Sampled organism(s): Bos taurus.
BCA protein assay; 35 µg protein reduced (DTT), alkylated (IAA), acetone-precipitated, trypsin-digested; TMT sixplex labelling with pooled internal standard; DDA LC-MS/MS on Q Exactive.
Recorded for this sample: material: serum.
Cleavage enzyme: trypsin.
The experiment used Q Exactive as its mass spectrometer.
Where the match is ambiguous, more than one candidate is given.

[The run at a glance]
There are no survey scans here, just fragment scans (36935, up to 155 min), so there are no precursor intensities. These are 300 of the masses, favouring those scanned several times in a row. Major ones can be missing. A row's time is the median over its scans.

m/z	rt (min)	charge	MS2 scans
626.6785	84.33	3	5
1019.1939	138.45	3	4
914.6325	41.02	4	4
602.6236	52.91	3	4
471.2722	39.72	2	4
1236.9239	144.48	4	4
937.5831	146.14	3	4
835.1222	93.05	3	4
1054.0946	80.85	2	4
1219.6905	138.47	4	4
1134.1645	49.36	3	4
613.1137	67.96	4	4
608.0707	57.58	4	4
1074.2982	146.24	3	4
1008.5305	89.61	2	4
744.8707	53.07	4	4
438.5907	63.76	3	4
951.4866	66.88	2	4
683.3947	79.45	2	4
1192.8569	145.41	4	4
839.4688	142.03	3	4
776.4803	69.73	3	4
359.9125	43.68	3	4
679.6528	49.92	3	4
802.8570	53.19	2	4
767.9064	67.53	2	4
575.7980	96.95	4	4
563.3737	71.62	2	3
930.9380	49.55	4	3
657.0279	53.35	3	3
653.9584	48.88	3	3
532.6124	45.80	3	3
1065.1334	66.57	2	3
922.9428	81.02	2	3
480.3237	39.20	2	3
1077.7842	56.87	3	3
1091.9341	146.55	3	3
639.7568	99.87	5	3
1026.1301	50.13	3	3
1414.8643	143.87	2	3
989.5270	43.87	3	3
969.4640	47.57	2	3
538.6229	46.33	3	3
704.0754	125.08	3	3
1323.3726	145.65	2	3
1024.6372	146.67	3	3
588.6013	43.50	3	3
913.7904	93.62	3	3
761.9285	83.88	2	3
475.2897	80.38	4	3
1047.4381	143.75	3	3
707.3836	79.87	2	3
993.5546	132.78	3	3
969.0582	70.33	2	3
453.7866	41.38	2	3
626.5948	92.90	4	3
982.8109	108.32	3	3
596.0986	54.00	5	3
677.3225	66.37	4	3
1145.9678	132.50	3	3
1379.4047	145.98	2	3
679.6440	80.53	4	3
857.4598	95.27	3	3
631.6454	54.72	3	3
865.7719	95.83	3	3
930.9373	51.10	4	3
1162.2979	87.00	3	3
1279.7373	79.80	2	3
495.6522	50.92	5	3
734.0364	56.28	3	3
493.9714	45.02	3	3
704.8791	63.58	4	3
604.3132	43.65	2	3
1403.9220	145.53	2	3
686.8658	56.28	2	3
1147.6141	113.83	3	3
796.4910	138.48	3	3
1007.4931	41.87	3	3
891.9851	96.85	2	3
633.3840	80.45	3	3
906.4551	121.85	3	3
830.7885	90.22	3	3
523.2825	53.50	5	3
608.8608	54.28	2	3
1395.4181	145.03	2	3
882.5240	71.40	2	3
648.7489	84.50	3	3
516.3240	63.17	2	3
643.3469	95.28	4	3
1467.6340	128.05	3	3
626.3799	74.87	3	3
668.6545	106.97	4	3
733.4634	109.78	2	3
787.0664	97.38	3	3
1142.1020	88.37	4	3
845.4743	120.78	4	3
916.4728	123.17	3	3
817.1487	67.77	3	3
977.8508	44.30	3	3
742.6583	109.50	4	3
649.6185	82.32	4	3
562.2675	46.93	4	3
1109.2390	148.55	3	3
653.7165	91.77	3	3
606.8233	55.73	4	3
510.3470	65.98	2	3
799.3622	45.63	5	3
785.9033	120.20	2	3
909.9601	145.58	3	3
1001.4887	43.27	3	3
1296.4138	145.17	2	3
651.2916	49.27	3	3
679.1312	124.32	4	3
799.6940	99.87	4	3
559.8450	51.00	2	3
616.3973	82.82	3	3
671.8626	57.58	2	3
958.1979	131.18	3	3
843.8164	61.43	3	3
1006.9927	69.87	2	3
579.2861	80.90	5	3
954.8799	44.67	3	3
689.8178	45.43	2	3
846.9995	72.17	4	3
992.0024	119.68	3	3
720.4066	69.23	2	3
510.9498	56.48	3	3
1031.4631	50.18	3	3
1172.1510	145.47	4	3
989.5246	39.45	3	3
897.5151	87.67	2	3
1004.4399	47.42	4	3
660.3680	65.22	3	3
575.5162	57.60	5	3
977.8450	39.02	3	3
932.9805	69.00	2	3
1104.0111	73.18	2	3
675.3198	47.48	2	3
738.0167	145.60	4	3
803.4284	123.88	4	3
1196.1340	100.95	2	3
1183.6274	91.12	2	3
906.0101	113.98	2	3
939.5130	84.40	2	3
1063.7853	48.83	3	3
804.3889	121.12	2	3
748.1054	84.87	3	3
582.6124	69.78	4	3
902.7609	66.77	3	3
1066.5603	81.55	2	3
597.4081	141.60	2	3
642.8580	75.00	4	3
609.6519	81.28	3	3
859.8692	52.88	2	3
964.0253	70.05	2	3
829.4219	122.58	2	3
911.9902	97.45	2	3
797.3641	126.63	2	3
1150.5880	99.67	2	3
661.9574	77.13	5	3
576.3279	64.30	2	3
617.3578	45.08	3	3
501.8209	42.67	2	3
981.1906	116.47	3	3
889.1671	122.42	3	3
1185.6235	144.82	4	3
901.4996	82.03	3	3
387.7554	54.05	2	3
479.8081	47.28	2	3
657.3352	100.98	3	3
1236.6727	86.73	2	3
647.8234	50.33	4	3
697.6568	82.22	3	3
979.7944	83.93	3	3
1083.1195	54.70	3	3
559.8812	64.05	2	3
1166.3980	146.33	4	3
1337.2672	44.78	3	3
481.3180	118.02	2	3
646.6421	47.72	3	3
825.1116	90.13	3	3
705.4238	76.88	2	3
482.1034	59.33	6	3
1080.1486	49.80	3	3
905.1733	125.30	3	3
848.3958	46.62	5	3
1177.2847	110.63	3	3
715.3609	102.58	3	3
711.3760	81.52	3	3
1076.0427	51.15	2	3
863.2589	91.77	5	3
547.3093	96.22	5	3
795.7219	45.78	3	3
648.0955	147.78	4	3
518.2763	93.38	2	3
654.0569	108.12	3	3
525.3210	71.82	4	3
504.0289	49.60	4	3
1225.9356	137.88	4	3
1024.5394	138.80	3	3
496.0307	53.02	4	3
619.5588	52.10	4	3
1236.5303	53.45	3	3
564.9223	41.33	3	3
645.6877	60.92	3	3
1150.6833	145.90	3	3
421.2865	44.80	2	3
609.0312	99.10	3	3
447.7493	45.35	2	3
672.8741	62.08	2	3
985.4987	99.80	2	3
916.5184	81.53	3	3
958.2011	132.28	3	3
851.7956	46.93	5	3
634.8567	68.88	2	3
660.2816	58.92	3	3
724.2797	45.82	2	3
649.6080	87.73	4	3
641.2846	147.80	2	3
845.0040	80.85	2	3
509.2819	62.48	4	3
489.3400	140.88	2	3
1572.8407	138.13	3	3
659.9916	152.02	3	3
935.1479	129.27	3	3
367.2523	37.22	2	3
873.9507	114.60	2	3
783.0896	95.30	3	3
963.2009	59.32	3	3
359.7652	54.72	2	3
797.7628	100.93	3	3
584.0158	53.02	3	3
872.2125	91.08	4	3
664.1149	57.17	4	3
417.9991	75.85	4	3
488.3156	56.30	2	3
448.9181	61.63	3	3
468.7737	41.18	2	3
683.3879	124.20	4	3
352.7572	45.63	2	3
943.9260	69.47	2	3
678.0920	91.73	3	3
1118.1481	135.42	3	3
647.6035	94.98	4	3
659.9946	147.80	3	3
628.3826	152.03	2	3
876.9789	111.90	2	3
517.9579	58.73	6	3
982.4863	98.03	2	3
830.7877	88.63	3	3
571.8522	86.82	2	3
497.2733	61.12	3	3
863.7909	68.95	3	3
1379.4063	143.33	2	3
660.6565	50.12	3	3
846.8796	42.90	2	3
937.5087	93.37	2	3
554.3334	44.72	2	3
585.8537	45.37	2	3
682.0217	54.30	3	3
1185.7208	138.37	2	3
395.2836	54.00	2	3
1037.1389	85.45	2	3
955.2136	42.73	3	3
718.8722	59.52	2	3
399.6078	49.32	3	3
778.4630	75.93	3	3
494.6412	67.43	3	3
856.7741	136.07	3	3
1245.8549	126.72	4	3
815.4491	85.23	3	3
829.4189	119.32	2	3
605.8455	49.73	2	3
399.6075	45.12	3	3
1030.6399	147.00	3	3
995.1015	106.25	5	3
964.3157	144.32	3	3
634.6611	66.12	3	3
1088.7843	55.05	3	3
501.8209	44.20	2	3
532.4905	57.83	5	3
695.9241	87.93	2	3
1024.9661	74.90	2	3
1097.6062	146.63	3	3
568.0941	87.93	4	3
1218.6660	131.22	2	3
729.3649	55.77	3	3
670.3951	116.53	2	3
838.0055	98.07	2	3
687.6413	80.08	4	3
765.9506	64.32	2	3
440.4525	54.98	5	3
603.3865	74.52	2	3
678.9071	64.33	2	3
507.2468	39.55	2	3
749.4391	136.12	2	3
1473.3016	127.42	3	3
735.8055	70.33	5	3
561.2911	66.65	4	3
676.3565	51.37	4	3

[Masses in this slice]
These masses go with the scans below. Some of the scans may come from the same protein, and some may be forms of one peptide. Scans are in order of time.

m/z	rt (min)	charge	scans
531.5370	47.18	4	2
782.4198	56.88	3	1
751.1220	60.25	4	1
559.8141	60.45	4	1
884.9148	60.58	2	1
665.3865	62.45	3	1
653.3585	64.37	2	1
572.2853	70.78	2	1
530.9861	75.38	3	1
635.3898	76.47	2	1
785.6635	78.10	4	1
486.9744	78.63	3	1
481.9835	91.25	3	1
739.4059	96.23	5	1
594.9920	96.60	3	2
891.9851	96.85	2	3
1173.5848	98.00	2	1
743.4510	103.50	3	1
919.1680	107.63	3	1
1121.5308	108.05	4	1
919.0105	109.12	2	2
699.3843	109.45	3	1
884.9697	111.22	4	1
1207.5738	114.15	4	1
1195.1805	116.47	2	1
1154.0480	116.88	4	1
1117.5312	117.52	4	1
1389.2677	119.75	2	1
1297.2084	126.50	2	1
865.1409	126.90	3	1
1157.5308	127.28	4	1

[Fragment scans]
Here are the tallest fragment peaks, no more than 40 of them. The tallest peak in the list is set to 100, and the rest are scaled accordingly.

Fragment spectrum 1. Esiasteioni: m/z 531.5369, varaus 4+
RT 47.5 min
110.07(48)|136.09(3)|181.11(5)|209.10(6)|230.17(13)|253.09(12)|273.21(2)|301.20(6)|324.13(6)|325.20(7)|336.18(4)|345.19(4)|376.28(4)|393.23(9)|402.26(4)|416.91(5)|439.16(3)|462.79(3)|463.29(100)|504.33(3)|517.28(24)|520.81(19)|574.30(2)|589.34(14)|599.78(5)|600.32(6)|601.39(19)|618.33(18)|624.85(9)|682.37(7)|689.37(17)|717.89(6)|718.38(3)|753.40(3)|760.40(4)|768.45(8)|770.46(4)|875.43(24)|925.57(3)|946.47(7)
Candidate: [+229.1629]-ATDTAADAHDPARPGAK[+229.1629]
How sure: near certain
Identified fragments: 110.07 imm(H), 181.11 int. AH-CO, 209.10 int. AH, 230.17 whole tag, 253.09 int. HD, 273.21 a1, 301.20 y4++, 324.13 int. DAH, 325.20 int. PAR, 376.28 y1, 393.23 y9+++, 402.26 b2, 416.91 y10+++, 439.16 int. DAHD, 463.29 y7++, 504.33 y3, 517.28 b3, 520.81 y8++, 589.34 y9++, 599.78 b10++, 600.32 b4-H2O, 601.39 y4, 618.33 b4, 624.85 y10++, 682.37 y11++, 689.37 b5, 717.89 y12++, 753.40 y13++, 760.40 b6, 875.43 b7, 925.57 y7, 946.47 b8

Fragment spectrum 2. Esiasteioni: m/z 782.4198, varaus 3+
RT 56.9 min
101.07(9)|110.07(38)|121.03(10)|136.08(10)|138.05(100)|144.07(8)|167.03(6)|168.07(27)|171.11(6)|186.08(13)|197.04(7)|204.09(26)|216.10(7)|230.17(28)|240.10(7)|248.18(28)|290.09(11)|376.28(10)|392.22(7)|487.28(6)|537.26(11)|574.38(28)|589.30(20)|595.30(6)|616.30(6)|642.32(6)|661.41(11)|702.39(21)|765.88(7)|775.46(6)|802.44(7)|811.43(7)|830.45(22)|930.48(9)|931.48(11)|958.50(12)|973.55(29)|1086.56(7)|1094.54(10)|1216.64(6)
Candidate: [+229.1629]-TEELQQQNTAPTNSPTK[+229.1629]
How sure: near certain
Identified fragments: 101.07 imm(Q), 230.17 whole tag, 376.28 y1, 487.28 y7++, 574.38 y3, 589.30 b3, 661.41 y4, 702.39 b4, 775.46 y5, 830.45 b5, 958.50 b6, 973.55 y7, 1086.56 b7

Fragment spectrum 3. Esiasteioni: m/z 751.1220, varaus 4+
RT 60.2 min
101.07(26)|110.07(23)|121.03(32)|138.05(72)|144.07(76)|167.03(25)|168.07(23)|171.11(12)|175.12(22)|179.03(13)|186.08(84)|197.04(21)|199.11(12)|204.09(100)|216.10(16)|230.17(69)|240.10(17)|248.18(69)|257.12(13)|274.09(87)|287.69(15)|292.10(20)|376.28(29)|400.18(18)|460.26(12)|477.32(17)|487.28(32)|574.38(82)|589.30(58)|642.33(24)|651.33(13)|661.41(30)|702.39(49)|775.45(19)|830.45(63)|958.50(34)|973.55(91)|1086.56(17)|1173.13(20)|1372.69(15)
Candidate: [+229.1629]-TEELQQQNTAPTNSPTK[+229.1629] and O-linked sugar of composition HexNAc1Hex1NeuAc1 (+656.228 Da), position not fixed by the fragments
How sure: very likely
Identified fragments: 101.07 imm(Q), 138.05 oxonium HexNAc fragment, 144.07 oxonium HexNAc fragment, 168.07 oxonium HexNAc-2H2O, 171.11 int. PT-CO, 186.08 oxonium HexNAc-H2O, 199.11 int. PT, 204.09 oxonium HexNAc, 216.10 int. NT, 230.17 whole tag, 257.12 int. QQ, 274.09 oxonium NeuAc-H2O, 287.69 y3++, 292.10 oxonium NeuAc, 376.28 y1, 400.18 int. PTNS, 460.26 b2, 477.32 y2, 487.28 y7++, 574.38 y3, 589.30 b3, 661.41 y4, 702.39 b4, 775.45 y5, 830.45 b5, 958.50 b6, 973.55 y7, 1086.56 b7, 1173.13 Y0++, 1372.69 b10

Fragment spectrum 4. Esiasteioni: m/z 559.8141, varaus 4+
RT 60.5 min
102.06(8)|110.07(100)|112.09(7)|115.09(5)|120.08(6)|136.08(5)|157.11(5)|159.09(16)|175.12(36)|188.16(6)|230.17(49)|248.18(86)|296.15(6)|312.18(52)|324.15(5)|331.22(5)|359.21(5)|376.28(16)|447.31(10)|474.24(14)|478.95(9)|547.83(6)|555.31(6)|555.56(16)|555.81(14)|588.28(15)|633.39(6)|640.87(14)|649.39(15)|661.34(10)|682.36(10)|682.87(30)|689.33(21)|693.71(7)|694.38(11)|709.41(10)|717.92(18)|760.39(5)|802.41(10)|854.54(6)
Candidate: [+229.1629]-EDNTIHWTRPQK[+229.1629]PR
How sure: near certain
Identified fragments: 102.06 imm(E), 110.07 imm(H), 112.09 imm(R-NH3), 157.11 y1-H2O, 159.09 imm(W), 175.12 y1, 230.17 whole tag, 296.15 int. HW-CO, 324.15 int. HW, 331.22 a1, 359.21 b1, 474.24 b2, 478.95 y9+++, 547.83 y7-NH3++, 555.31 prec-H2O++++, 555.56 prec-NH3++++, 555.81 prec-NH3++++ 13C, 588.28 b3, 640.87 y8-NH3++, 649.39 y8++, 661.34 a4, 689.33 b4, 709.41 y9-NH3++, 717.92 y9++, 802.41 b5, 854.54 y5

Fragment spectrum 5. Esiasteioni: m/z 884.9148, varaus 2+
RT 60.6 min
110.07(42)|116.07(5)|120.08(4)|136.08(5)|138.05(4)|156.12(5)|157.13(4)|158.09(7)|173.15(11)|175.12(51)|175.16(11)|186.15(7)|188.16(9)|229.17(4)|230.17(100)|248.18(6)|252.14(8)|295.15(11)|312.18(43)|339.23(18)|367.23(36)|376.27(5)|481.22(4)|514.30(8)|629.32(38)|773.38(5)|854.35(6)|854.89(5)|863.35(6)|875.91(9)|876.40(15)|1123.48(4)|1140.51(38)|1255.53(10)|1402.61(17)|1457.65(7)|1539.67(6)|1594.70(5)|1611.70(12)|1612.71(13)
Candidate: [+229.1629]-HFDGSYSTFGEHR
How sure: near certain
Identified fragments: 110.07 imm(H), 120.08 imm(F), 136.08 imm(Y), 158.09 y1-NH3, 175.12 y1, 230.17 whole tag, 295.15 y2-NH3, 312.18 y2, 339.23 a1, 367.23 b1, 481.22 y4-NH3, 514.30 b2, 629.32 b3, 773.38 b5, 875.91 prec-H2O++, 876.40 prec-NH3++, 1123.48 y10-NH3, 1140.51 y10, 1255.53 y11, 1402.61 y12, 1457.65 b11, 1594.70 b12

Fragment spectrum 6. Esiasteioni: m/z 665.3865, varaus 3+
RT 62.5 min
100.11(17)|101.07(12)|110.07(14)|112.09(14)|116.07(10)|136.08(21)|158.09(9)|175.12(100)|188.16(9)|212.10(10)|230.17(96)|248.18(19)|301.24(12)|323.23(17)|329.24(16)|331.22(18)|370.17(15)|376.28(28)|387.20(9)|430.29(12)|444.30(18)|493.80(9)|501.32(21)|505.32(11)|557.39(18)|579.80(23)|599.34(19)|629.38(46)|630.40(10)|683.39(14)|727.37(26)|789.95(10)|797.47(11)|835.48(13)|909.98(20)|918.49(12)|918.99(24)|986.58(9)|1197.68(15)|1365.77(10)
Candidate: [+229.1629]-VTAQPAPNPEDLK[+229.1629]R
How sure: near certain
Identified fragments: 101.07 imm(Q), 112.09 imm(R-NH3), 158.09 y1-NH3, 175.12 y1, 212.10 int. PN, 230.17 whole tag, 301.24 a1, 323.23 y3++, 329.24 b1, 430.29 b2, 493.80 y6++, 501.32 b3, 599.34 y8++, 629.38 b4, 683.39 y10++, 797.47 b6, 986.58 y6, 1197.68 y8, 1365.77 y10

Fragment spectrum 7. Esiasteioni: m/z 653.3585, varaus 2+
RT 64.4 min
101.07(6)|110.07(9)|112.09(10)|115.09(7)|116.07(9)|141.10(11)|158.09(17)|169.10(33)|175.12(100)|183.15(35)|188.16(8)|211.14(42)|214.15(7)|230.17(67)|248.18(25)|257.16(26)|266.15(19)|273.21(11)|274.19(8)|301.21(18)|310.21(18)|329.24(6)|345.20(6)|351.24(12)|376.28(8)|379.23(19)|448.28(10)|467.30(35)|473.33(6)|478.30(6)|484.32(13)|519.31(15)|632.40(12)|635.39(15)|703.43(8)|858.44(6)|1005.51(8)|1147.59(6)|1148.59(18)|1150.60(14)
Candidate: [+229.1629]-AFALAGNQER
How sure: near certain
Identified fragments: 101.07 imm(Q), 112.09 imm(R-NH3), 158.09 y1-NH3, 175.12 y1, 230.17 whole tag, 273.21 a1, 301.21 b1, 448.28 b2, 519.31 b3, 632.40 b4, 703.43 b5, 858.44 y8, 1005.51 y9

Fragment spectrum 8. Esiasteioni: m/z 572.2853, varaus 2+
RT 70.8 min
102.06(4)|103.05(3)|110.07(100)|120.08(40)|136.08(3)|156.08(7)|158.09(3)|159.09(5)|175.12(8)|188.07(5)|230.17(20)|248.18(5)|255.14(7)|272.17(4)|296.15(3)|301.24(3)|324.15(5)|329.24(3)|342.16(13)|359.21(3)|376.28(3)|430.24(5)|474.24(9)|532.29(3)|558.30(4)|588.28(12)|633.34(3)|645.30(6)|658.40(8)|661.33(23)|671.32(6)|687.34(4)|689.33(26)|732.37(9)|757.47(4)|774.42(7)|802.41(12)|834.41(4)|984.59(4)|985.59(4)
Compared with scan 4, this peptide measures about 1092.67 Da lighter. Shared peaks include scan 4's b1, b2, b3, b4 and b5.
Candidate: [+229.1629]-EDNTIHW
How sure: very likely
Identified fragments: 102.06 imm(E), 110.07 imm(H), 159.09 imm(W), 230.17 whole tag, 324.15 y2-H2O, 342.16 y2, 359.21 b1, 474.24 b2, 588.28 b3, 661.33 a4, 671.32 b4-H2O, 689.33 b4, 774.42 a5, 802.41 b5

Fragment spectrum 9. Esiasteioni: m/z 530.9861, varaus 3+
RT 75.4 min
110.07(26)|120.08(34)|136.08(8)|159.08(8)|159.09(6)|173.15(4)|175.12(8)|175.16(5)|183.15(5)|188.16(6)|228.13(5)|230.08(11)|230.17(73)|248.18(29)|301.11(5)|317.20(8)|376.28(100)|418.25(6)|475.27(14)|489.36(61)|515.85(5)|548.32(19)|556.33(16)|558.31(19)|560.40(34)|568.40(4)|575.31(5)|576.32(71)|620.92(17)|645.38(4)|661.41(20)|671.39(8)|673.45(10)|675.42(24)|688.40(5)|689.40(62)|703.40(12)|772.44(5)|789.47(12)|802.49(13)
Candidate: [+229.1629]-STGTLLNN[+0.9840]AIK[+229.1629]
How sure: very likely
Alternatives: [+229.1629]-STGTLLN[+0.9840]NAIK[+229.1629] (long shot)
Identified fragments for the leading candidate: 159.08 int. TG, 228.13 int. LN, 230.08 int. NN[+0.9840], 230.17 whole tag, 301.11 int. NN[+0.9840]A, 317.20 b1, 376.28 y1, 418.25 b2, 475.27 b3, 489.36 y2, 548.32 a4, 558.31 b4-H2O, 560.40 y3, 576.32 b4, 661.41 a5, 671.39 b5-H2O, 675.42 y4, 689.40 b5, 772.44 y5-NH3, 789.47 y5, 802.49 b6

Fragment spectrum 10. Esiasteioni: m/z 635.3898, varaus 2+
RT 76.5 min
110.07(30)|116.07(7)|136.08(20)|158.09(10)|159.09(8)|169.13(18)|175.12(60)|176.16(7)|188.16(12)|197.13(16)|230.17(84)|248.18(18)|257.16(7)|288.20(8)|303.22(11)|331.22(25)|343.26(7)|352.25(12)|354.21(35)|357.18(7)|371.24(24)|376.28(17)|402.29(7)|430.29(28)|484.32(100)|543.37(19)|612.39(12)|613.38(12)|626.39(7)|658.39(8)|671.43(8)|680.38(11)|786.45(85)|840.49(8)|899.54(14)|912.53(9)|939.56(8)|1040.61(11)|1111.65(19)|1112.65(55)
Candidate: [+229.1629]-TVLQDIPVR
How sure: near certain
Identified fragments: 158.09 y1-NH3, 169.13 int. PV-CO, 175.12 y1, 197.13 int. PV, 230.17 whole tag, 257.16 y2-NH3, 303.22 a1, 331.22 b1, 354.21 y3-NH3, 357.18 int. LQD, 371.24 y3, 402.29 a2, 430.29 b2, 484.32 y4, 543.37 b3, 626.39 prec-H2O++, 671.43 b4, 786.45 b5, 840.49 y7, 899.54 b6, 939.56 y8

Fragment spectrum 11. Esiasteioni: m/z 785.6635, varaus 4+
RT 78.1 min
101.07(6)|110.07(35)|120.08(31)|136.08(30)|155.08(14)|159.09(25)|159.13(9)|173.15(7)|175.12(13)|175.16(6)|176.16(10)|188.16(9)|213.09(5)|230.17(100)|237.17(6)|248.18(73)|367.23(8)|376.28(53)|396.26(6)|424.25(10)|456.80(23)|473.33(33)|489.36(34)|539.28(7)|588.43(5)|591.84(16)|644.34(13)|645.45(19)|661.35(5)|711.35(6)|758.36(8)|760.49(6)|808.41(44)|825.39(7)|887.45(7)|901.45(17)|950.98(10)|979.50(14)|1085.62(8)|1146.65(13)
Candidate: [+229.1629]-HFEDGK[+229.1629]DVNDWVGPPNNN[+0.9840]GVIK[+229.1629]
How sure: likely
Alternatives: [+229.1629]-HFEDGK[+229.1629]DVNDWVGPPN[+0.9840]NNGVIK[+229.1629] (long shot); [+229.1629]-HFEDGK[+229.1629]DVNDWVGPPNN[+0.9840]NGVIK[+229.1629] (long shot)
Identified fragments for the leading candidate: 110.07 imm(H), 120.08 imm(F), 155.08 int. GP, 159.09 imm(W), 230.17 whole tag, 367.23 b1, 376.28 y1, 489.36 y2, 539.28 b10+++, 588.43 y3, 591.84 y9++, 644.34 b7++, 645.45 y4, 758.36 b4, 808.41 b10++, 901.45 b11++, 950.98 b12++, 979.50 b13++, 1085.62 y8

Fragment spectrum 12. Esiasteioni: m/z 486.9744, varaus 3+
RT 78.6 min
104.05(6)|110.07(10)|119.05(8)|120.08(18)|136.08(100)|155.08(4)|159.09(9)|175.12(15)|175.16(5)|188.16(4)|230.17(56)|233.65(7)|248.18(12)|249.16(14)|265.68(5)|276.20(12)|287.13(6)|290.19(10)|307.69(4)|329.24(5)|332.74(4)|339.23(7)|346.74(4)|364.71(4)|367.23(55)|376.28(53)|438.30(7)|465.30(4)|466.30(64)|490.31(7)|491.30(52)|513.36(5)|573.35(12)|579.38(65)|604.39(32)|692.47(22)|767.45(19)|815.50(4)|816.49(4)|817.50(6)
Candidate: [+229.1629]-HVLIYLDK[+229.1629]
How sure: near certain
Identified fragments: 110.07 imm(H), 136.08 imm(Y), 230.17 whole tag, 233.65 b2++, 290.19 b3++, 339.23 a1, 346.74 b4++, 367.23 b1, 376.28 y1, 438.30 a2, 466.30 b2, 491.30 y2, 579.38 b3, 604.39 y3, 692.47 b4, 767.45 y4

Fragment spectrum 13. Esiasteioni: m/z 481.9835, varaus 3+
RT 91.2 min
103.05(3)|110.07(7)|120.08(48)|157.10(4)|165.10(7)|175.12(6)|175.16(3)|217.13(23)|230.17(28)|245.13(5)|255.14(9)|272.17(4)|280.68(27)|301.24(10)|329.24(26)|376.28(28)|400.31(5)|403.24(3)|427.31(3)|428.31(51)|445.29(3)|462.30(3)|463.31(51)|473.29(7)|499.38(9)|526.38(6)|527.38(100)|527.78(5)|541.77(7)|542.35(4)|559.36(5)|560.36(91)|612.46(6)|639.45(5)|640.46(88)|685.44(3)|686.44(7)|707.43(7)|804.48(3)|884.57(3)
Candidate: [+229.1629]-VVVLPFPSK[+229.1629]
How sure: near certain
Identified fragments: 120.08 imm(F), 217.13 int. PF-CO, 230.17 whole tag, 245.13 int. PF, 272.17 y3-NH3++, 280.68 y3++, 301.24 a1, 329.24 b1, 376.28 y1, 400.31 a2, 428.31 b2, 445.29 y2-H2O, 463.31 y2, 499.38 a3, 527.38 b3, 542.35 y3-H2O, 560.36 y3, 612.46 a4, 640.46 b4, 707.43 y4, 804.48 y5, 884.57 b6

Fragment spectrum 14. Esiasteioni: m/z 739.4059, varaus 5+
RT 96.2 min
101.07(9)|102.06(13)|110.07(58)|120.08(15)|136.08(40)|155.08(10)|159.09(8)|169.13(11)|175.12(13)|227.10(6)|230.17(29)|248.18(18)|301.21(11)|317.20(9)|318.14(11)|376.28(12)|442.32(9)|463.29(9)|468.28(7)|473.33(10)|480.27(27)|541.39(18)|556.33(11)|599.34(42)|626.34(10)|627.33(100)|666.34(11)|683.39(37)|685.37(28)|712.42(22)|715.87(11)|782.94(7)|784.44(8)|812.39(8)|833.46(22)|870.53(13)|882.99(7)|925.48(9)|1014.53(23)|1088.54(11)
Compared with scan 6, the neutral mass is about 1698.86 Da heavier. Shared peaks include scan 6's y1, y8++ and y10++.
Candidate: [+229.1629]-APSAEVEM[+15.9949]TAYVILAHVTAQPAPNPEDLK[+229.1629]R
How sure: very likely
Identified fragments: 101.07 imm(Q), 102.06 imm(E), 110.07 imm(H), 136.08 imm(Y), 175.12 y1, 227.10 int. PE, 230.17 whole tag, 301.21 b1, 556.33 b4, 599.34 y8++, 683.39 y10++, 685.37 b5, 782.94 y12++, 784.44 b6, 833.46 y13++, 882.99 y14++, 1014.53 b17++

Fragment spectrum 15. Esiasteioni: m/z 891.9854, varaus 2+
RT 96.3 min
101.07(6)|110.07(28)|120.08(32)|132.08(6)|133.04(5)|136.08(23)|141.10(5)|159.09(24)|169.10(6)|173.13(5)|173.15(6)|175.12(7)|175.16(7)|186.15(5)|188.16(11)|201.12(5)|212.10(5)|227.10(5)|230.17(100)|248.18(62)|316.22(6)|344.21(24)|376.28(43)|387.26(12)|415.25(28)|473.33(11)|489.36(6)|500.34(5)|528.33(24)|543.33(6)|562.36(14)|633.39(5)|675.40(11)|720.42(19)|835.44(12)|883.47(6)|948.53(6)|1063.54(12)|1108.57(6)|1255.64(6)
Candidate: [+229.1629]-NALFC[+57.0215]LDSAWK[+229.1629]
How sure: near certain
Identified fragments: 120.08 imm(F), 133.04 imm(C(cam)), 159.09 imm(W), 230.17 whole tag, 316.22 a1, 344.21 b1, 376.28 y1, 387.26 a2, 415.25 b2, 500.34 a3, 528.33 b3, 562.36 y2, 633.39 y3, 675.40 b4, 720.42 y4, 835.44 b5, 883.47 prec-NH3++, 948.53 b6, 1063.54 b7, 1108.57 y7, 1255.64 y8

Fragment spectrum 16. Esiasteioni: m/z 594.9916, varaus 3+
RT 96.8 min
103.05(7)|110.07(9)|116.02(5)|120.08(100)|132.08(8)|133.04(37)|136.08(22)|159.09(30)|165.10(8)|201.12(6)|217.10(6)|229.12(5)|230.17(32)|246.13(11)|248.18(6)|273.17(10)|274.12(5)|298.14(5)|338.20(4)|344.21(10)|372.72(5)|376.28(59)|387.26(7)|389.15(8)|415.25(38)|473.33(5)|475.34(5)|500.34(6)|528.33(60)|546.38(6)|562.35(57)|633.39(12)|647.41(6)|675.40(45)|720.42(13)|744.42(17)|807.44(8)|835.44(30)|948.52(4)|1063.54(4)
The same neutral mass as scan 15, in a different charge state. Shared peaks include that scan's b4, b5, b6, b7, y1, y2, y3 and y4.
Candidate: [+229.1629]-NALFC[+57.0215]LDSAWK[+229.1629]
How sure: near certain
Identified fragments: 120.08 imm(F), 133.04 imm(C(cam)), 159.09 imm(W), 201.12 int. LD-CO, 229.12 int. LD, 230.17 whole tag, 246.13 int. C[+57.0215]L-CO, 273.17 y2-NH3++, 274.12 int. C[+57.0215]L, 344.21 b1, 376.28 y1, 387.26 a2, 389.15 int. C[+57.0215]LD, 415.25 b2, 500.34 a3, 528.33 b3, 562.35 y2, 633.39 y3, 647.41 a4, 675.40 b4, 720.42 y4, 807.44 a5, 835.44 b5, 948.52 b6, 1063.54 b7

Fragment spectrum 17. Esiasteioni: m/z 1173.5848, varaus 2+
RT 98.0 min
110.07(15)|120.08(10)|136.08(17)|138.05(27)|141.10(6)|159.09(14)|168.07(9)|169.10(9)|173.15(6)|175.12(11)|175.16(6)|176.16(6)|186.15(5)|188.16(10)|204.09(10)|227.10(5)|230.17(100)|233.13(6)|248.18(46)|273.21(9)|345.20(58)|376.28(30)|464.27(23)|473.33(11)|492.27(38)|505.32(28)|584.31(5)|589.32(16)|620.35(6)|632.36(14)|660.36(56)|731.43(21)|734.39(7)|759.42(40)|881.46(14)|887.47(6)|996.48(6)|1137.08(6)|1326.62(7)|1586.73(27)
Candidate: [+229.1629]-DFPAVPYSGWDFNDEK[+229.1629] via the M+1 peak
How sure: near certain
Identified fragments: 120.08 imm(F), 136.08 imm(Y), 141.10 int. PA-CO, 159.09 imm(W), 169.10 int. PA, 230.17 whole tag, 345.20 b1, 376.28 y1, 464.27 a2, 492.27 b2, 505.32 y2, 589.32 b3, 620.35 y3, 632.36 a4, 660.36 b4, 731.43 a5, 734.39 y4, 759.42 b5, 881.46 y5, 996.48 y6, 1326.62 y9, 1586.73 y11

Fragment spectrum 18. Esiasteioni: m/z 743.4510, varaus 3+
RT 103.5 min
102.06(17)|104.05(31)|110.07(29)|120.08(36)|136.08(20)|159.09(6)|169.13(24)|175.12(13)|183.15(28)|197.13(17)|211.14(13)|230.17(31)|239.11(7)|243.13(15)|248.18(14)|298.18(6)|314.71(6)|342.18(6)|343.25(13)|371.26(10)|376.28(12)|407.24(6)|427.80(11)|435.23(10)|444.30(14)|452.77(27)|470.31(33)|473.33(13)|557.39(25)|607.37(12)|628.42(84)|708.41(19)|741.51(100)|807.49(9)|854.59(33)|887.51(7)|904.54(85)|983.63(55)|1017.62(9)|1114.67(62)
Candidate: [+229.1629]-ITIALLEMPLPVTHPVVR
How sure: near certain
Identified fragments: 102.06 imm(E), 104.05 imm(M), 110.07 imm(H), 169.13 int. PV-CO, 175.12 y1, 183.15 int. PL-CO, 197.13 int. PV, 211.14 int. PL, 230.17 whole tag, 239.11 int. TH, 243.13 int. LE, 298.18 int. PVT, 342.18 int. MPL, 343.25 b1, 435.23 int. PVTH, 444.30 b2, 452.77 y8++, 470.31 y4, 557.39 b3, 607.37 y5, 628.42 b4, 708.41 y6, 741.51 b5, 807.49 y7, 854.59 b6, 887.51 y8-NH3, 904.54 y8, 983.63 b7, 1017.62 y9, 1114.67 b8

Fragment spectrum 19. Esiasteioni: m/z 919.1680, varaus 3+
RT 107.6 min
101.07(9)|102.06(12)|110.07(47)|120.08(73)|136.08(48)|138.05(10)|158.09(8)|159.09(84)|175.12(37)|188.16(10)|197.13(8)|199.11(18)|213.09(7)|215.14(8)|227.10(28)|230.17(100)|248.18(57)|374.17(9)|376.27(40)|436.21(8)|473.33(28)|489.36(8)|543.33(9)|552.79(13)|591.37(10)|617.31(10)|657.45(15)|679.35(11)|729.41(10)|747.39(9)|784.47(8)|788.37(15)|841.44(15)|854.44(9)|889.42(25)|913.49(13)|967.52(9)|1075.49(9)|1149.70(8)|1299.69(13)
Candidate: [+229.1629]-GNSEGNTWLTAFVLK[+229.1629]SFAQAR
How sure: very likely
Identified fragments: 101.07 imm(Q), 102.06 imm(E), 120.08 imm(F), 158.09 y1-NH3, 159.09 imm(W), 175.12 y1, 230.17 whole tag, 617.31 b4, 657.45 int. VLK[+229.1629]S, 679.35 y6, 784.47 y12++, 788.37 b6, 889.42 b7, 913.49 prec-NH3+++, 1075.49 b8, 1149.70 y8

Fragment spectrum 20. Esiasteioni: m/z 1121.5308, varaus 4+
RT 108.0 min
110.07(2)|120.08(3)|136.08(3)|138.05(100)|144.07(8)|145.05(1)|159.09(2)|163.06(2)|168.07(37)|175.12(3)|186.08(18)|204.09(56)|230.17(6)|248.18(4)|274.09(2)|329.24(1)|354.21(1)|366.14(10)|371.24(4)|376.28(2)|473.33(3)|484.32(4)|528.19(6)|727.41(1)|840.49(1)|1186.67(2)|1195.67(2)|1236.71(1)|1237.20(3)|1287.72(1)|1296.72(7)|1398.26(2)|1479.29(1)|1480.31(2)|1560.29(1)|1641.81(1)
Candidate: [+229.1629]-VTNETLTLTFTVLQDIPVR with an N-glycan of about 2093 Da, composition not settled, taking the precursor as the M+1 isotope peak
How sure: very likely
Identified fragments: 120.08 imm(F), 138.05 oxonium HexNAc fragment, 144.07 oxonium HexNAc fragment, 168.07 oxonium HexNAc-2H2O, 175.12 y1, 186.08 oxonium HexNAc-H2O, 204.09 oxonium HexNAc, 230.17 whole tag, 329.24 b1, 354.21 y3-NH3, 366.14 oxonium HexHexNAc, 371.24 y3, 484.32 y4, 528.19 oxonium Hex2HexNAc, 727.41 y6, 840.49 y7, 1296.72 Y1++, 1398.26 Y2++, 1479.29 Y3++

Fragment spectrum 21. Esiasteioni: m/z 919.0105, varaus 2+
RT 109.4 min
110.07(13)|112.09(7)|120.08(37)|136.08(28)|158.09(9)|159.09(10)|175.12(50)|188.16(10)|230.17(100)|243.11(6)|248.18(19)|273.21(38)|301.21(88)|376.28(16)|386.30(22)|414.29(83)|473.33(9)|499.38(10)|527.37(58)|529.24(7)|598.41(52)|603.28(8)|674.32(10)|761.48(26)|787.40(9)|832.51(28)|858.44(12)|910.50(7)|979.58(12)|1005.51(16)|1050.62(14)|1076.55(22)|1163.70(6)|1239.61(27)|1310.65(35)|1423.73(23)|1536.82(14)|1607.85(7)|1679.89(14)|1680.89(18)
Relative to scan 7, this peptide measures about 531.30 Da heavier. The peaks in common include that scan's b1, y1, y8 and y9. Shifted by that mass: that scan's b2 to 979.58 (b7 here), b3 to 1050.62 (b8 here), b4 to 1163.70 (b9 here).
Candidate: [+229.1629]-ALLAYAFALAGNQER
How sure: near certain
Identified fragments: 112.09 imm(R-NH3), 120.08 imm(F), 136.08 imm(Y), 158.09 y1-NH3, 175.12 y1, 230.17 whole tag, 243.11 int. NQ, 273.21 a1, 301.21 b1, 386.30 a2, 414.29 b2, 499.38 a3, 527.37 b3, 529.24 y4-NH3, 598.41 b4, 603.28 y5, 674.32 y6, 761.48 b5, 787.40 y7, 832.51 b6, 858.44 y8, 910.50 prec-NH3++, 979.58 b7, 1005.51 y9, 1050.62 b8, 1076.55 y10, 1163.70 b9, 1239.61 y11, 1310.65 y12, 1423.73 y13, 1536.82 y14

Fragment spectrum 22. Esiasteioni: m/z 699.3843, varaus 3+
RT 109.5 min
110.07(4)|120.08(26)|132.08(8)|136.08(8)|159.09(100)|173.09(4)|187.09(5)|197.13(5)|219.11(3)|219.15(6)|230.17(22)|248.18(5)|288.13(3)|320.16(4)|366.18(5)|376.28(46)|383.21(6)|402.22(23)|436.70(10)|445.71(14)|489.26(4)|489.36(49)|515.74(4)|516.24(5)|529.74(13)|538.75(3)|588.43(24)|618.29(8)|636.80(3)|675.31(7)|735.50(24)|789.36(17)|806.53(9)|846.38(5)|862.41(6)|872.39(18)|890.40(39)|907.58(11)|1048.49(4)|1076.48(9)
Candidate: [+229.1629]-GN[+0.9840]SEGNTWLTAFVLK[+229.1629]
How sure: near certain
Identified fragments: 120.08 imm(F), 159.09 imm(W), 173.09 int. TA, 219.11 int. AF, 230.17 whole tag, 288.13 int. TW, 320.16 int. TAF, 376.28 y1, 402.22 b2, 489.36 y2, 588.43 y3, 618.29 b4, 675.31 b5, 735.50 y4, 789.36 b6, 806.53 y5, 862.41 a7, 872.39 b7-H2O, 890.40 b7, 907.58 y6, 1048.49 a8, 1076.48 b8

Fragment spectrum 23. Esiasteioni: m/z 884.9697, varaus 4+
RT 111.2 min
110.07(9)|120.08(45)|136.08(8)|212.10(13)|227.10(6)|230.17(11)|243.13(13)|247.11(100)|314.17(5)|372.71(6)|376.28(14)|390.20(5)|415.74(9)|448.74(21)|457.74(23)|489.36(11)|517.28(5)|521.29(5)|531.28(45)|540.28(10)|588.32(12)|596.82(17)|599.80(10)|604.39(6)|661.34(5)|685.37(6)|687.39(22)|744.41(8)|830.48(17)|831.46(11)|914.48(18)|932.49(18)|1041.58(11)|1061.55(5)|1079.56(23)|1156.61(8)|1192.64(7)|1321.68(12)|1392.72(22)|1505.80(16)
Candidate: [+229.1629]-APSAEVEM[+15.9949]TAYVILAHVTAQPAPNPEDLK[+229.1629]
How sure: very likely
Identified fragments: 110.07 imm(H), 136.08 imm(Y), 230.17 whole tag, 376.28 y1, 415.74 y5++, 489.36 y2, 521.29 y7++, 596.82 y9-NH3++, 604.39 y3, 685.37 b5, 830.48 y5, 1041.58 y7, 1079.56 y28+++, 1192.64 y9-NH3

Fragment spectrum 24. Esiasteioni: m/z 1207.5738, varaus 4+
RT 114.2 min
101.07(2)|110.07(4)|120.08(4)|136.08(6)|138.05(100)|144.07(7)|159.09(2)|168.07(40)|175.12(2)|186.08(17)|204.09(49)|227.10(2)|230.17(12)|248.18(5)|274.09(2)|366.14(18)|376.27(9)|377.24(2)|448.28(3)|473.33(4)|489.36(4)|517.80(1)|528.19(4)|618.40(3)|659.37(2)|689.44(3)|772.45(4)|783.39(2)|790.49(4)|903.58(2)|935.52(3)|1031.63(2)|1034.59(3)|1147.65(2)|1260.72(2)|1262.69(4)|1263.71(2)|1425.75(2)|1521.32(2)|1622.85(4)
Candidate: [+229.1629]-FAPNIYVLDYLN[+1784.6344]ETQQLTAELK[+229.1629] via the M+1 peak
How sure: very likely
Identified fragments: 101.07 imm(Q), 120.08 imm(F), 136.08 imm(Y), 138.05 oxonium HexNAc fragment, 144.07 oxonium HexNAc fragment, 168.07 oxonium HexNAc-2H2O, 186.08 oxonium HexNAc-H2O, 204.09 oxonium HexNAc, 230.17 whole tag, 366.14 oxonium HexHexNAc, 376.27 y1, 377.24 b1, 448.28 b2, 489.36 y2, 528.19 oxonium Hex2HexNAc, 618.40 y3, 659.37 b4, 689.44 y4, 772.45 b5, 790.49 y5, 903.58 y6, 935.52 b6, 1031.63 y7, 1034.59 b7, 1147.65 b8, 1260.72 y9, 1262.69 b9, 1425.75 b10, 1521.32 Y0++, 1622.85 Y1++

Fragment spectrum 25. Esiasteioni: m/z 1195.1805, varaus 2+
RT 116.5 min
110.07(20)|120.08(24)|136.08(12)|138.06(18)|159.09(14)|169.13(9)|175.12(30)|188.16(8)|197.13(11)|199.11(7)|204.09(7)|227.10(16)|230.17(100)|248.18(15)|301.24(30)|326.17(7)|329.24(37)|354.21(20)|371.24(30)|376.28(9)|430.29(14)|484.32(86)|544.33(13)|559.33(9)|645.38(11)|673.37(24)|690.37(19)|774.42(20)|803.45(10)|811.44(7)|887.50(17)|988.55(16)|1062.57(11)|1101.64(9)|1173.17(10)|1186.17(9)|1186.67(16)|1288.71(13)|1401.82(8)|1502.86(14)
Compared with scan 10, this peptide measures about 1119.58 Da heavier. Shared peaks include that scan's y1, y3 and y4.
Candidate: [+229.1629]-VTNETLTLTFTVLQDIPVR
How sure: near certain
Identified fragments: 120.08 imm(F), 169.13 int. PV-CO, 175.12 y1, 197.13 int. PV, 230.17 whole tag, 301.24 a1, 326.17 int. DIP, 329.24 b1, 354.21 y3-NH3, 371.24 y3, 430.29 b2, 484.32 y4, 544.33 b3, 645.38 a4, 673.37 b4, 774.42 b5, 887.50 b6, 988.55 b7, 1101.64 b8, 1186.17 prec-H2O++, 1186.67 prec-NH3++, 1401.82 y12, 1502.86 y13

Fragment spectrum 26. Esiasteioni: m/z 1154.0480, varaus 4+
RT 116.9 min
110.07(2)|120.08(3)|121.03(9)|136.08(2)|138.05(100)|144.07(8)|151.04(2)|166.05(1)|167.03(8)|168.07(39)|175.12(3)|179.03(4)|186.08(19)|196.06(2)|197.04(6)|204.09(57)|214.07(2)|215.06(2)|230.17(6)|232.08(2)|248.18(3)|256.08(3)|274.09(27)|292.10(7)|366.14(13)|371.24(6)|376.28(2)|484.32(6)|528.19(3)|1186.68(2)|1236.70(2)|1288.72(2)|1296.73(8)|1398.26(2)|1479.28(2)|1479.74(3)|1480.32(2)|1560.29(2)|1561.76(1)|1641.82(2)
Candidate: [+229.1629]-VTN[+2221.7878]ETLTLTFTVLQDIPVR via the M+2 peak
How sure: very likely
Identified fragments: 120.08 imm(F), 138.05 oxonium HexNAc fragment, 144.07 oxonium HexNAc fragment, 168.07 oxonium HexNAc-2H2O, 175.12 y1, 186.08 oxonium HexNAc-H2O, 204.09 oxonium HexNAc, 230.17 whole tag, 274.09 oxonium NeuAc-H2O, 292.10 oxonium NeuAc, 366.14 oxonium HexHexNAc, 371.24 y3, 484.32 y4, 528.19 oxonium Hex2HexNAc, 1288.72 y11, 1296.73 Y1++, 1398.26 Y2++, 1479.28 Y3++, 1560.29 Y4++

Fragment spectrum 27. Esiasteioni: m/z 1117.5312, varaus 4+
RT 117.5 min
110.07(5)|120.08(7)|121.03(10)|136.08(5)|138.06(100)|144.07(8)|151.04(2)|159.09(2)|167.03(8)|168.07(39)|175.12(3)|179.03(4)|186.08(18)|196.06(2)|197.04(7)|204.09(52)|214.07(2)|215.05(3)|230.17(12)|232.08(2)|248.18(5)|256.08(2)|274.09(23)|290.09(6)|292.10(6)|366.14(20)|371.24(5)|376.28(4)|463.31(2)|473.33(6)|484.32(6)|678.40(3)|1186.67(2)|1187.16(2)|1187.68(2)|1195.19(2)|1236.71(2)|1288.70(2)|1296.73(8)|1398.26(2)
Candidate: [+229.1629]-VTNETLTLTFTVLQDIPVR, glycosylated (about 2077 Da of glycan, composition uncertain), taking the precursor as the M+1 isotope peak
How sure: very likely
Identified fragments: 120.08 imm(F), 138.06 oxonium HexNAc fragment, 144.07 oxonium HexNAc fragment, 168.07 oxonium HexNAc-2H2O, 175.12 y1, 186.08 oxonium HexNAc-H2O, 204.09 oxonium HexNAc, 230.17 whole tag, 366.14 oxonium HexHexNAc, 371.24 y3, 484.32 y4, 1187.68 y10, 1296.73 Y1++, 1398.26 Y2++

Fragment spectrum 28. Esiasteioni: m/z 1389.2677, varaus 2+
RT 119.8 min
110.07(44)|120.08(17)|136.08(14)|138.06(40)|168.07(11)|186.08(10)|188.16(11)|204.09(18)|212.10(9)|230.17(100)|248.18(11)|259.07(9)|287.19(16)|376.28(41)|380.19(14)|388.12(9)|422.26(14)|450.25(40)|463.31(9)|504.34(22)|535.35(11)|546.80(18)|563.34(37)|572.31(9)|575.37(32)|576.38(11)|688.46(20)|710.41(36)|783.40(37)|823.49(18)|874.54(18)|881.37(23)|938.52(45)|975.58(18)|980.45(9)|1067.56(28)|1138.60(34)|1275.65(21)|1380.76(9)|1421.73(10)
Candidate: [+229.1629]-GYIFIDEAHITEALTWLAQK[+229.1629]
How sure: near certain
Identified fragments: 110.07 imm(H), 120.08 imm(F), 136.08 imm(Y), 230.17 whole tag, 287.19 b1, 376.28 y1, 422.26 a2, 450.25 b2, 504.34 y2, 535.35 a3, 563.34 b3, 575.37 y3, 688.46 y4, 710.41 b4, 823.49 b5, 874.54 y5, 938.52 b6, 975.58 y6, 1067.56 b7, 1138.60 b8, 1275.65 b9, 1380.76 prec-NH3++

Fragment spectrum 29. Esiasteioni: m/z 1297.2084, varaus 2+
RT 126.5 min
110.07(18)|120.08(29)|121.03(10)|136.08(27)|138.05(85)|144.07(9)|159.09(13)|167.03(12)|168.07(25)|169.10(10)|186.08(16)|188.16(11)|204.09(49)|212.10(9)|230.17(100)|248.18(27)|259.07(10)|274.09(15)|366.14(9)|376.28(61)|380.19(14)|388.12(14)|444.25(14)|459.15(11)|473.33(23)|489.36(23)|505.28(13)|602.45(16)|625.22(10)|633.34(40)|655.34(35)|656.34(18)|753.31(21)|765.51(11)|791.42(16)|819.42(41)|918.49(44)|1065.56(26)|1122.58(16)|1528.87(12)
Candidate: [+229.1629]-TSSQWVFGPAYFVEYLIK[+229.1629]
How sure: near certain
Identified fragments: 120.08 imm(F), 136.08 imm(Y), 159.09 imm(W), 230.17 whole tag, 376.28 y1, 489.36 y2, 505.28 b3, 602.45 y3, 633.34 b4, 765.51 y4, 791.42 a5, 819.42 b5, 918.49 b6, 1065.56 b7, 1122.58 b8, 1528.87 y11

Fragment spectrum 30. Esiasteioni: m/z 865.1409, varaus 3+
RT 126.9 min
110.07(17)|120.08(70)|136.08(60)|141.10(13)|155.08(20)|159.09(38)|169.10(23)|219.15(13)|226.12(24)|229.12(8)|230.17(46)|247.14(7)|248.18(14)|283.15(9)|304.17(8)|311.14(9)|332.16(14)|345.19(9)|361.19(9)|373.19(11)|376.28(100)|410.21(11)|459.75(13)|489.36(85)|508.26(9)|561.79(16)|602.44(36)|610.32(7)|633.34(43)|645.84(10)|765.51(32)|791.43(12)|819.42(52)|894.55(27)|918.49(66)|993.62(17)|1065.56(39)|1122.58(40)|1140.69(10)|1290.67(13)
Same neutral mass as scan 29, at another charge and at about the same time. The peaks in common include that scan's b5, b6, b7, b8, y1, y2, y3 and y4.
Candidate: [+229.1629]-TSSQWVFGPAYFVEYLIK[+229.1629]
How sure: near certain
Identified fragments: 120.08 imm(F), 136.08 imm(Y), 141.10 int. PA-CO, 155.08 int. GP, 159.09 imm(W), 169.10 int. PA, 219.15 int. VF-CO, 226.12 int. GPA, 229.12 int. VE, 230.17 whole tag, 247.14 int. VF, 283.15 int. YF-CO, 304.17 int. VFG, 311.14 int. YF, 332.16 int. PAY, 373.19 int. FGPA, 376.28 y1, 489.36 y2, 602.44 y3, 633.34 b4, 765.51 y4, 791.43 a5, 819.42 b5, 894.55 y5, 918.49 b6, 993.62 y6, 1065.56 b7, 1122.58 b8, 1140.69 y7, 1290.67 b10

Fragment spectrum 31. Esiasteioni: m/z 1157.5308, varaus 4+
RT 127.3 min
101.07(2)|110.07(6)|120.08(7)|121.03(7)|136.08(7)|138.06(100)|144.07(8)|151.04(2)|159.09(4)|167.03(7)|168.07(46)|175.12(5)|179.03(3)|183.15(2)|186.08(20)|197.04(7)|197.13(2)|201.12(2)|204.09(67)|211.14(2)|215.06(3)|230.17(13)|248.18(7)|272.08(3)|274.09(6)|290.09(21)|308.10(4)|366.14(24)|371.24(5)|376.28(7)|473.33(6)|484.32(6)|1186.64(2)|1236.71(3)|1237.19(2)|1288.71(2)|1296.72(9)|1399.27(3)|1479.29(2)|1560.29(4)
Candidate: [+229.1629]-VTNETLTLTFTVLQDIPVR, glycosylated (about 2238 Da of glycan, composition uncertain)
How sure: very likely
Identified fragments: 101.07 imm(Q), 120.08 imm(F), 138.06 oxonium HexNAc fragment, 144.07 oxonium HexNAc fragment, 168.07 oxonium HexNAc-2H2O, 175.12 y1, 183.15 int. IP-CO, 186.08 oxonium HexNAc-H2O, 197.13 int. PV, 201.12 int. TV, 204.09 oxonium HexNAc, 211.14 int. IP, 230.17 whole tag, 274.09 oxonium NeuAc-H2O, 366.14 oxonium HexHexNAc, 371.24 y3, 484.32 y4, 1288.71 y11, 1296.72 Y1++, 1479.29 Y3++, 1560.29 Y4++

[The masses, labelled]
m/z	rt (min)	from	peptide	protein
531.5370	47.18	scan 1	[+229.1629]-ATDTAADAHDPARPGAK[+229.1629]	A2M
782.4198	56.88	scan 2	[+229.1629]-TEELQQQNTAPTNSPTK[+229.1629]	FETUB
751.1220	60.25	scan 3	[+229.1629]-TEELQQQNTAPTNSPTK[+229.1629] with O-linked sugar of composition HexNAc1Hex1NeuAc1 (+656.228 Da) (unlocalised)	FETUB
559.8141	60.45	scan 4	[+229.1629]-EDNTIHWTRPQK[+229.1629]PR	A2M
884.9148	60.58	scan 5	[+229.1629]-HFDGSYSTFGEHR	A2M
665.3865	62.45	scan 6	[+229.1629]-VTAQPAPNPEDLK[+229.1629]R	A2M
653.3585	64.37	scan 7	[+229.1629]-AFALAGNQER	A2M
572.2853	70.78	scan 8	[+229.1629]-EDNTIHW	A2M
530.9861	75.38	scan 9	[+229.1629]-STGTLLNN[+0.9840]AIK[+229.1629] (site uncertain)	A2M
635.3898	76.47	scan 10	[+229.1629]-TVLQDIPVR	A2M
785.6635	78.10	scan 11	[+229.1629]-HFEDGK[+229.1629]DVNDWVGPPNNN[+0.9840]GVIK[+229.1629] (site uncertain)	AMY2A
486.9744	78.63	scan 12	[+229.1629]-HVLIYLDK[+229.1629]	A2M
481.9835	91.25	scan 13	[+229.1629]-VVVLPFPSK[+229.1629]	FETUB
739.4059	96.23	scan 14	[+229.1629]-APSAEVEM[+15.9949]TAYVILAHVTAQPAPNPEDLK[+229.1629]R	A2M
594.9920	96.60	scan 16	[+229.1629]-NALFC[+57.0215]LDSAWK[+229.1629]	A2M
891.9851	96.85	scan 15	[+229.1629]-NALFC[+57.0215]LDSAWK[+229.1629]	A2M
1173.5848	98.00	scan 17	[+229.1629]-DFPAVPYSGWDFNDEK[+229.1629] via the M+1 peak	AMY2A
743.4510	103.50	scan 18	[+229.1629]-ITIALLEMPLPVTHPVVR	A2M
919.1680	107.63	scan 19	[+229.1629]-GNSEGNTWLTAFVLK[+229.1629]SFAQAR	A2M
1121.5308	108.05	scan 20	[+229.1629]-VTNETLTLTFTVLQDIPVR carrying about 2093 Da of N-glycan of unsettled composition, taking the precursor as the M+1 isotope peak	A2M
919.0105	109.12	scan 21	[+229.1629]-ALLAYAFALAGNQER	A2M
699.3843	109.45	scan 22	[+229.1629]-GN[+0.9840]SEGNTWLTAFVLK[+229.1629]	A2M
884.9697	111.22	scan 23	[+229.1629]-APSAEVEM[+15.9949]TAYVILAHVTAQPAPNPEDLK[+229.1629]	A2M
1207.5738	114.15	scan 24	[+229.1629]-FAPNIYVLDYLN[+1784.6344]ETQQLTAELK[+229.1629] via the M+1 peak	A2M
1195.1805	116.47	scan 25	[+229.1629]-VTNETLTLTFTVLQDIPVR	A2M
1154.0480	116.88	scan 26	[+229.1629]-VTN[+2221.7878]ETLTLTFTVLQDIPVR via the M+2 peak	A2M
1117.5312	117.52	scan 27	[+229.1629]-VTNETLTLTFTVLQDIPVR with an N-glycan of about 2077 Da, composition not settled, taking the precursor as the M+1 isotope peak	A2M
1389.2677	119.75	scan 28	[+229.1629]-GYIFIDEAHITEALTWLAQK[+229.1629]	A2M
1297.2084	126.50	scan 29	[+229.1629]-TSSQWVFGPAYFVEYLIK[+229.1629]	FETUB
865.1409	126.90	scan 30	[+229.1629]-TSSQWVFGPAYFVEYLIK[+229.1629]	FETUB
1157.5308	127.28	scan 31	[+229.1629]-VTNETLTLTFTVLQDIPVR, glycosylated (about 2238 Da of glycan, composition uncertain)	A2M

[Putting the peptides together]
- Scans 1, 4, 5, 6, 7, 8, 9, 10, 12, 14, 15, 16, 18, 19, 20, 21, 22, 23, 24, 25, 26, 27, 28 and 31: 19 peptides of Alpha-2-macroglobulin (A2M, Q7SIH1). These scans cover residues 947-963, 1017-1038, 1057-1110, 1119-1129, 1142-1170, 1185-1199, 1214-1227, 1238-1267 and 1450-1476 of its 1510 residues.
- Scans 2, 3, 13, 29 and 30: 3 peptides of Fetuin-B (FETUB, Q58D62). These scans cover residues 196-213, 284-300 and 358-366 of its 387 residues.
- Scans 11 and 17: 2 peptides of Alpha-amylase (AMY2A, Q3MHH8). These scans cover residues 140-155 and 362-383 of its 511 residues.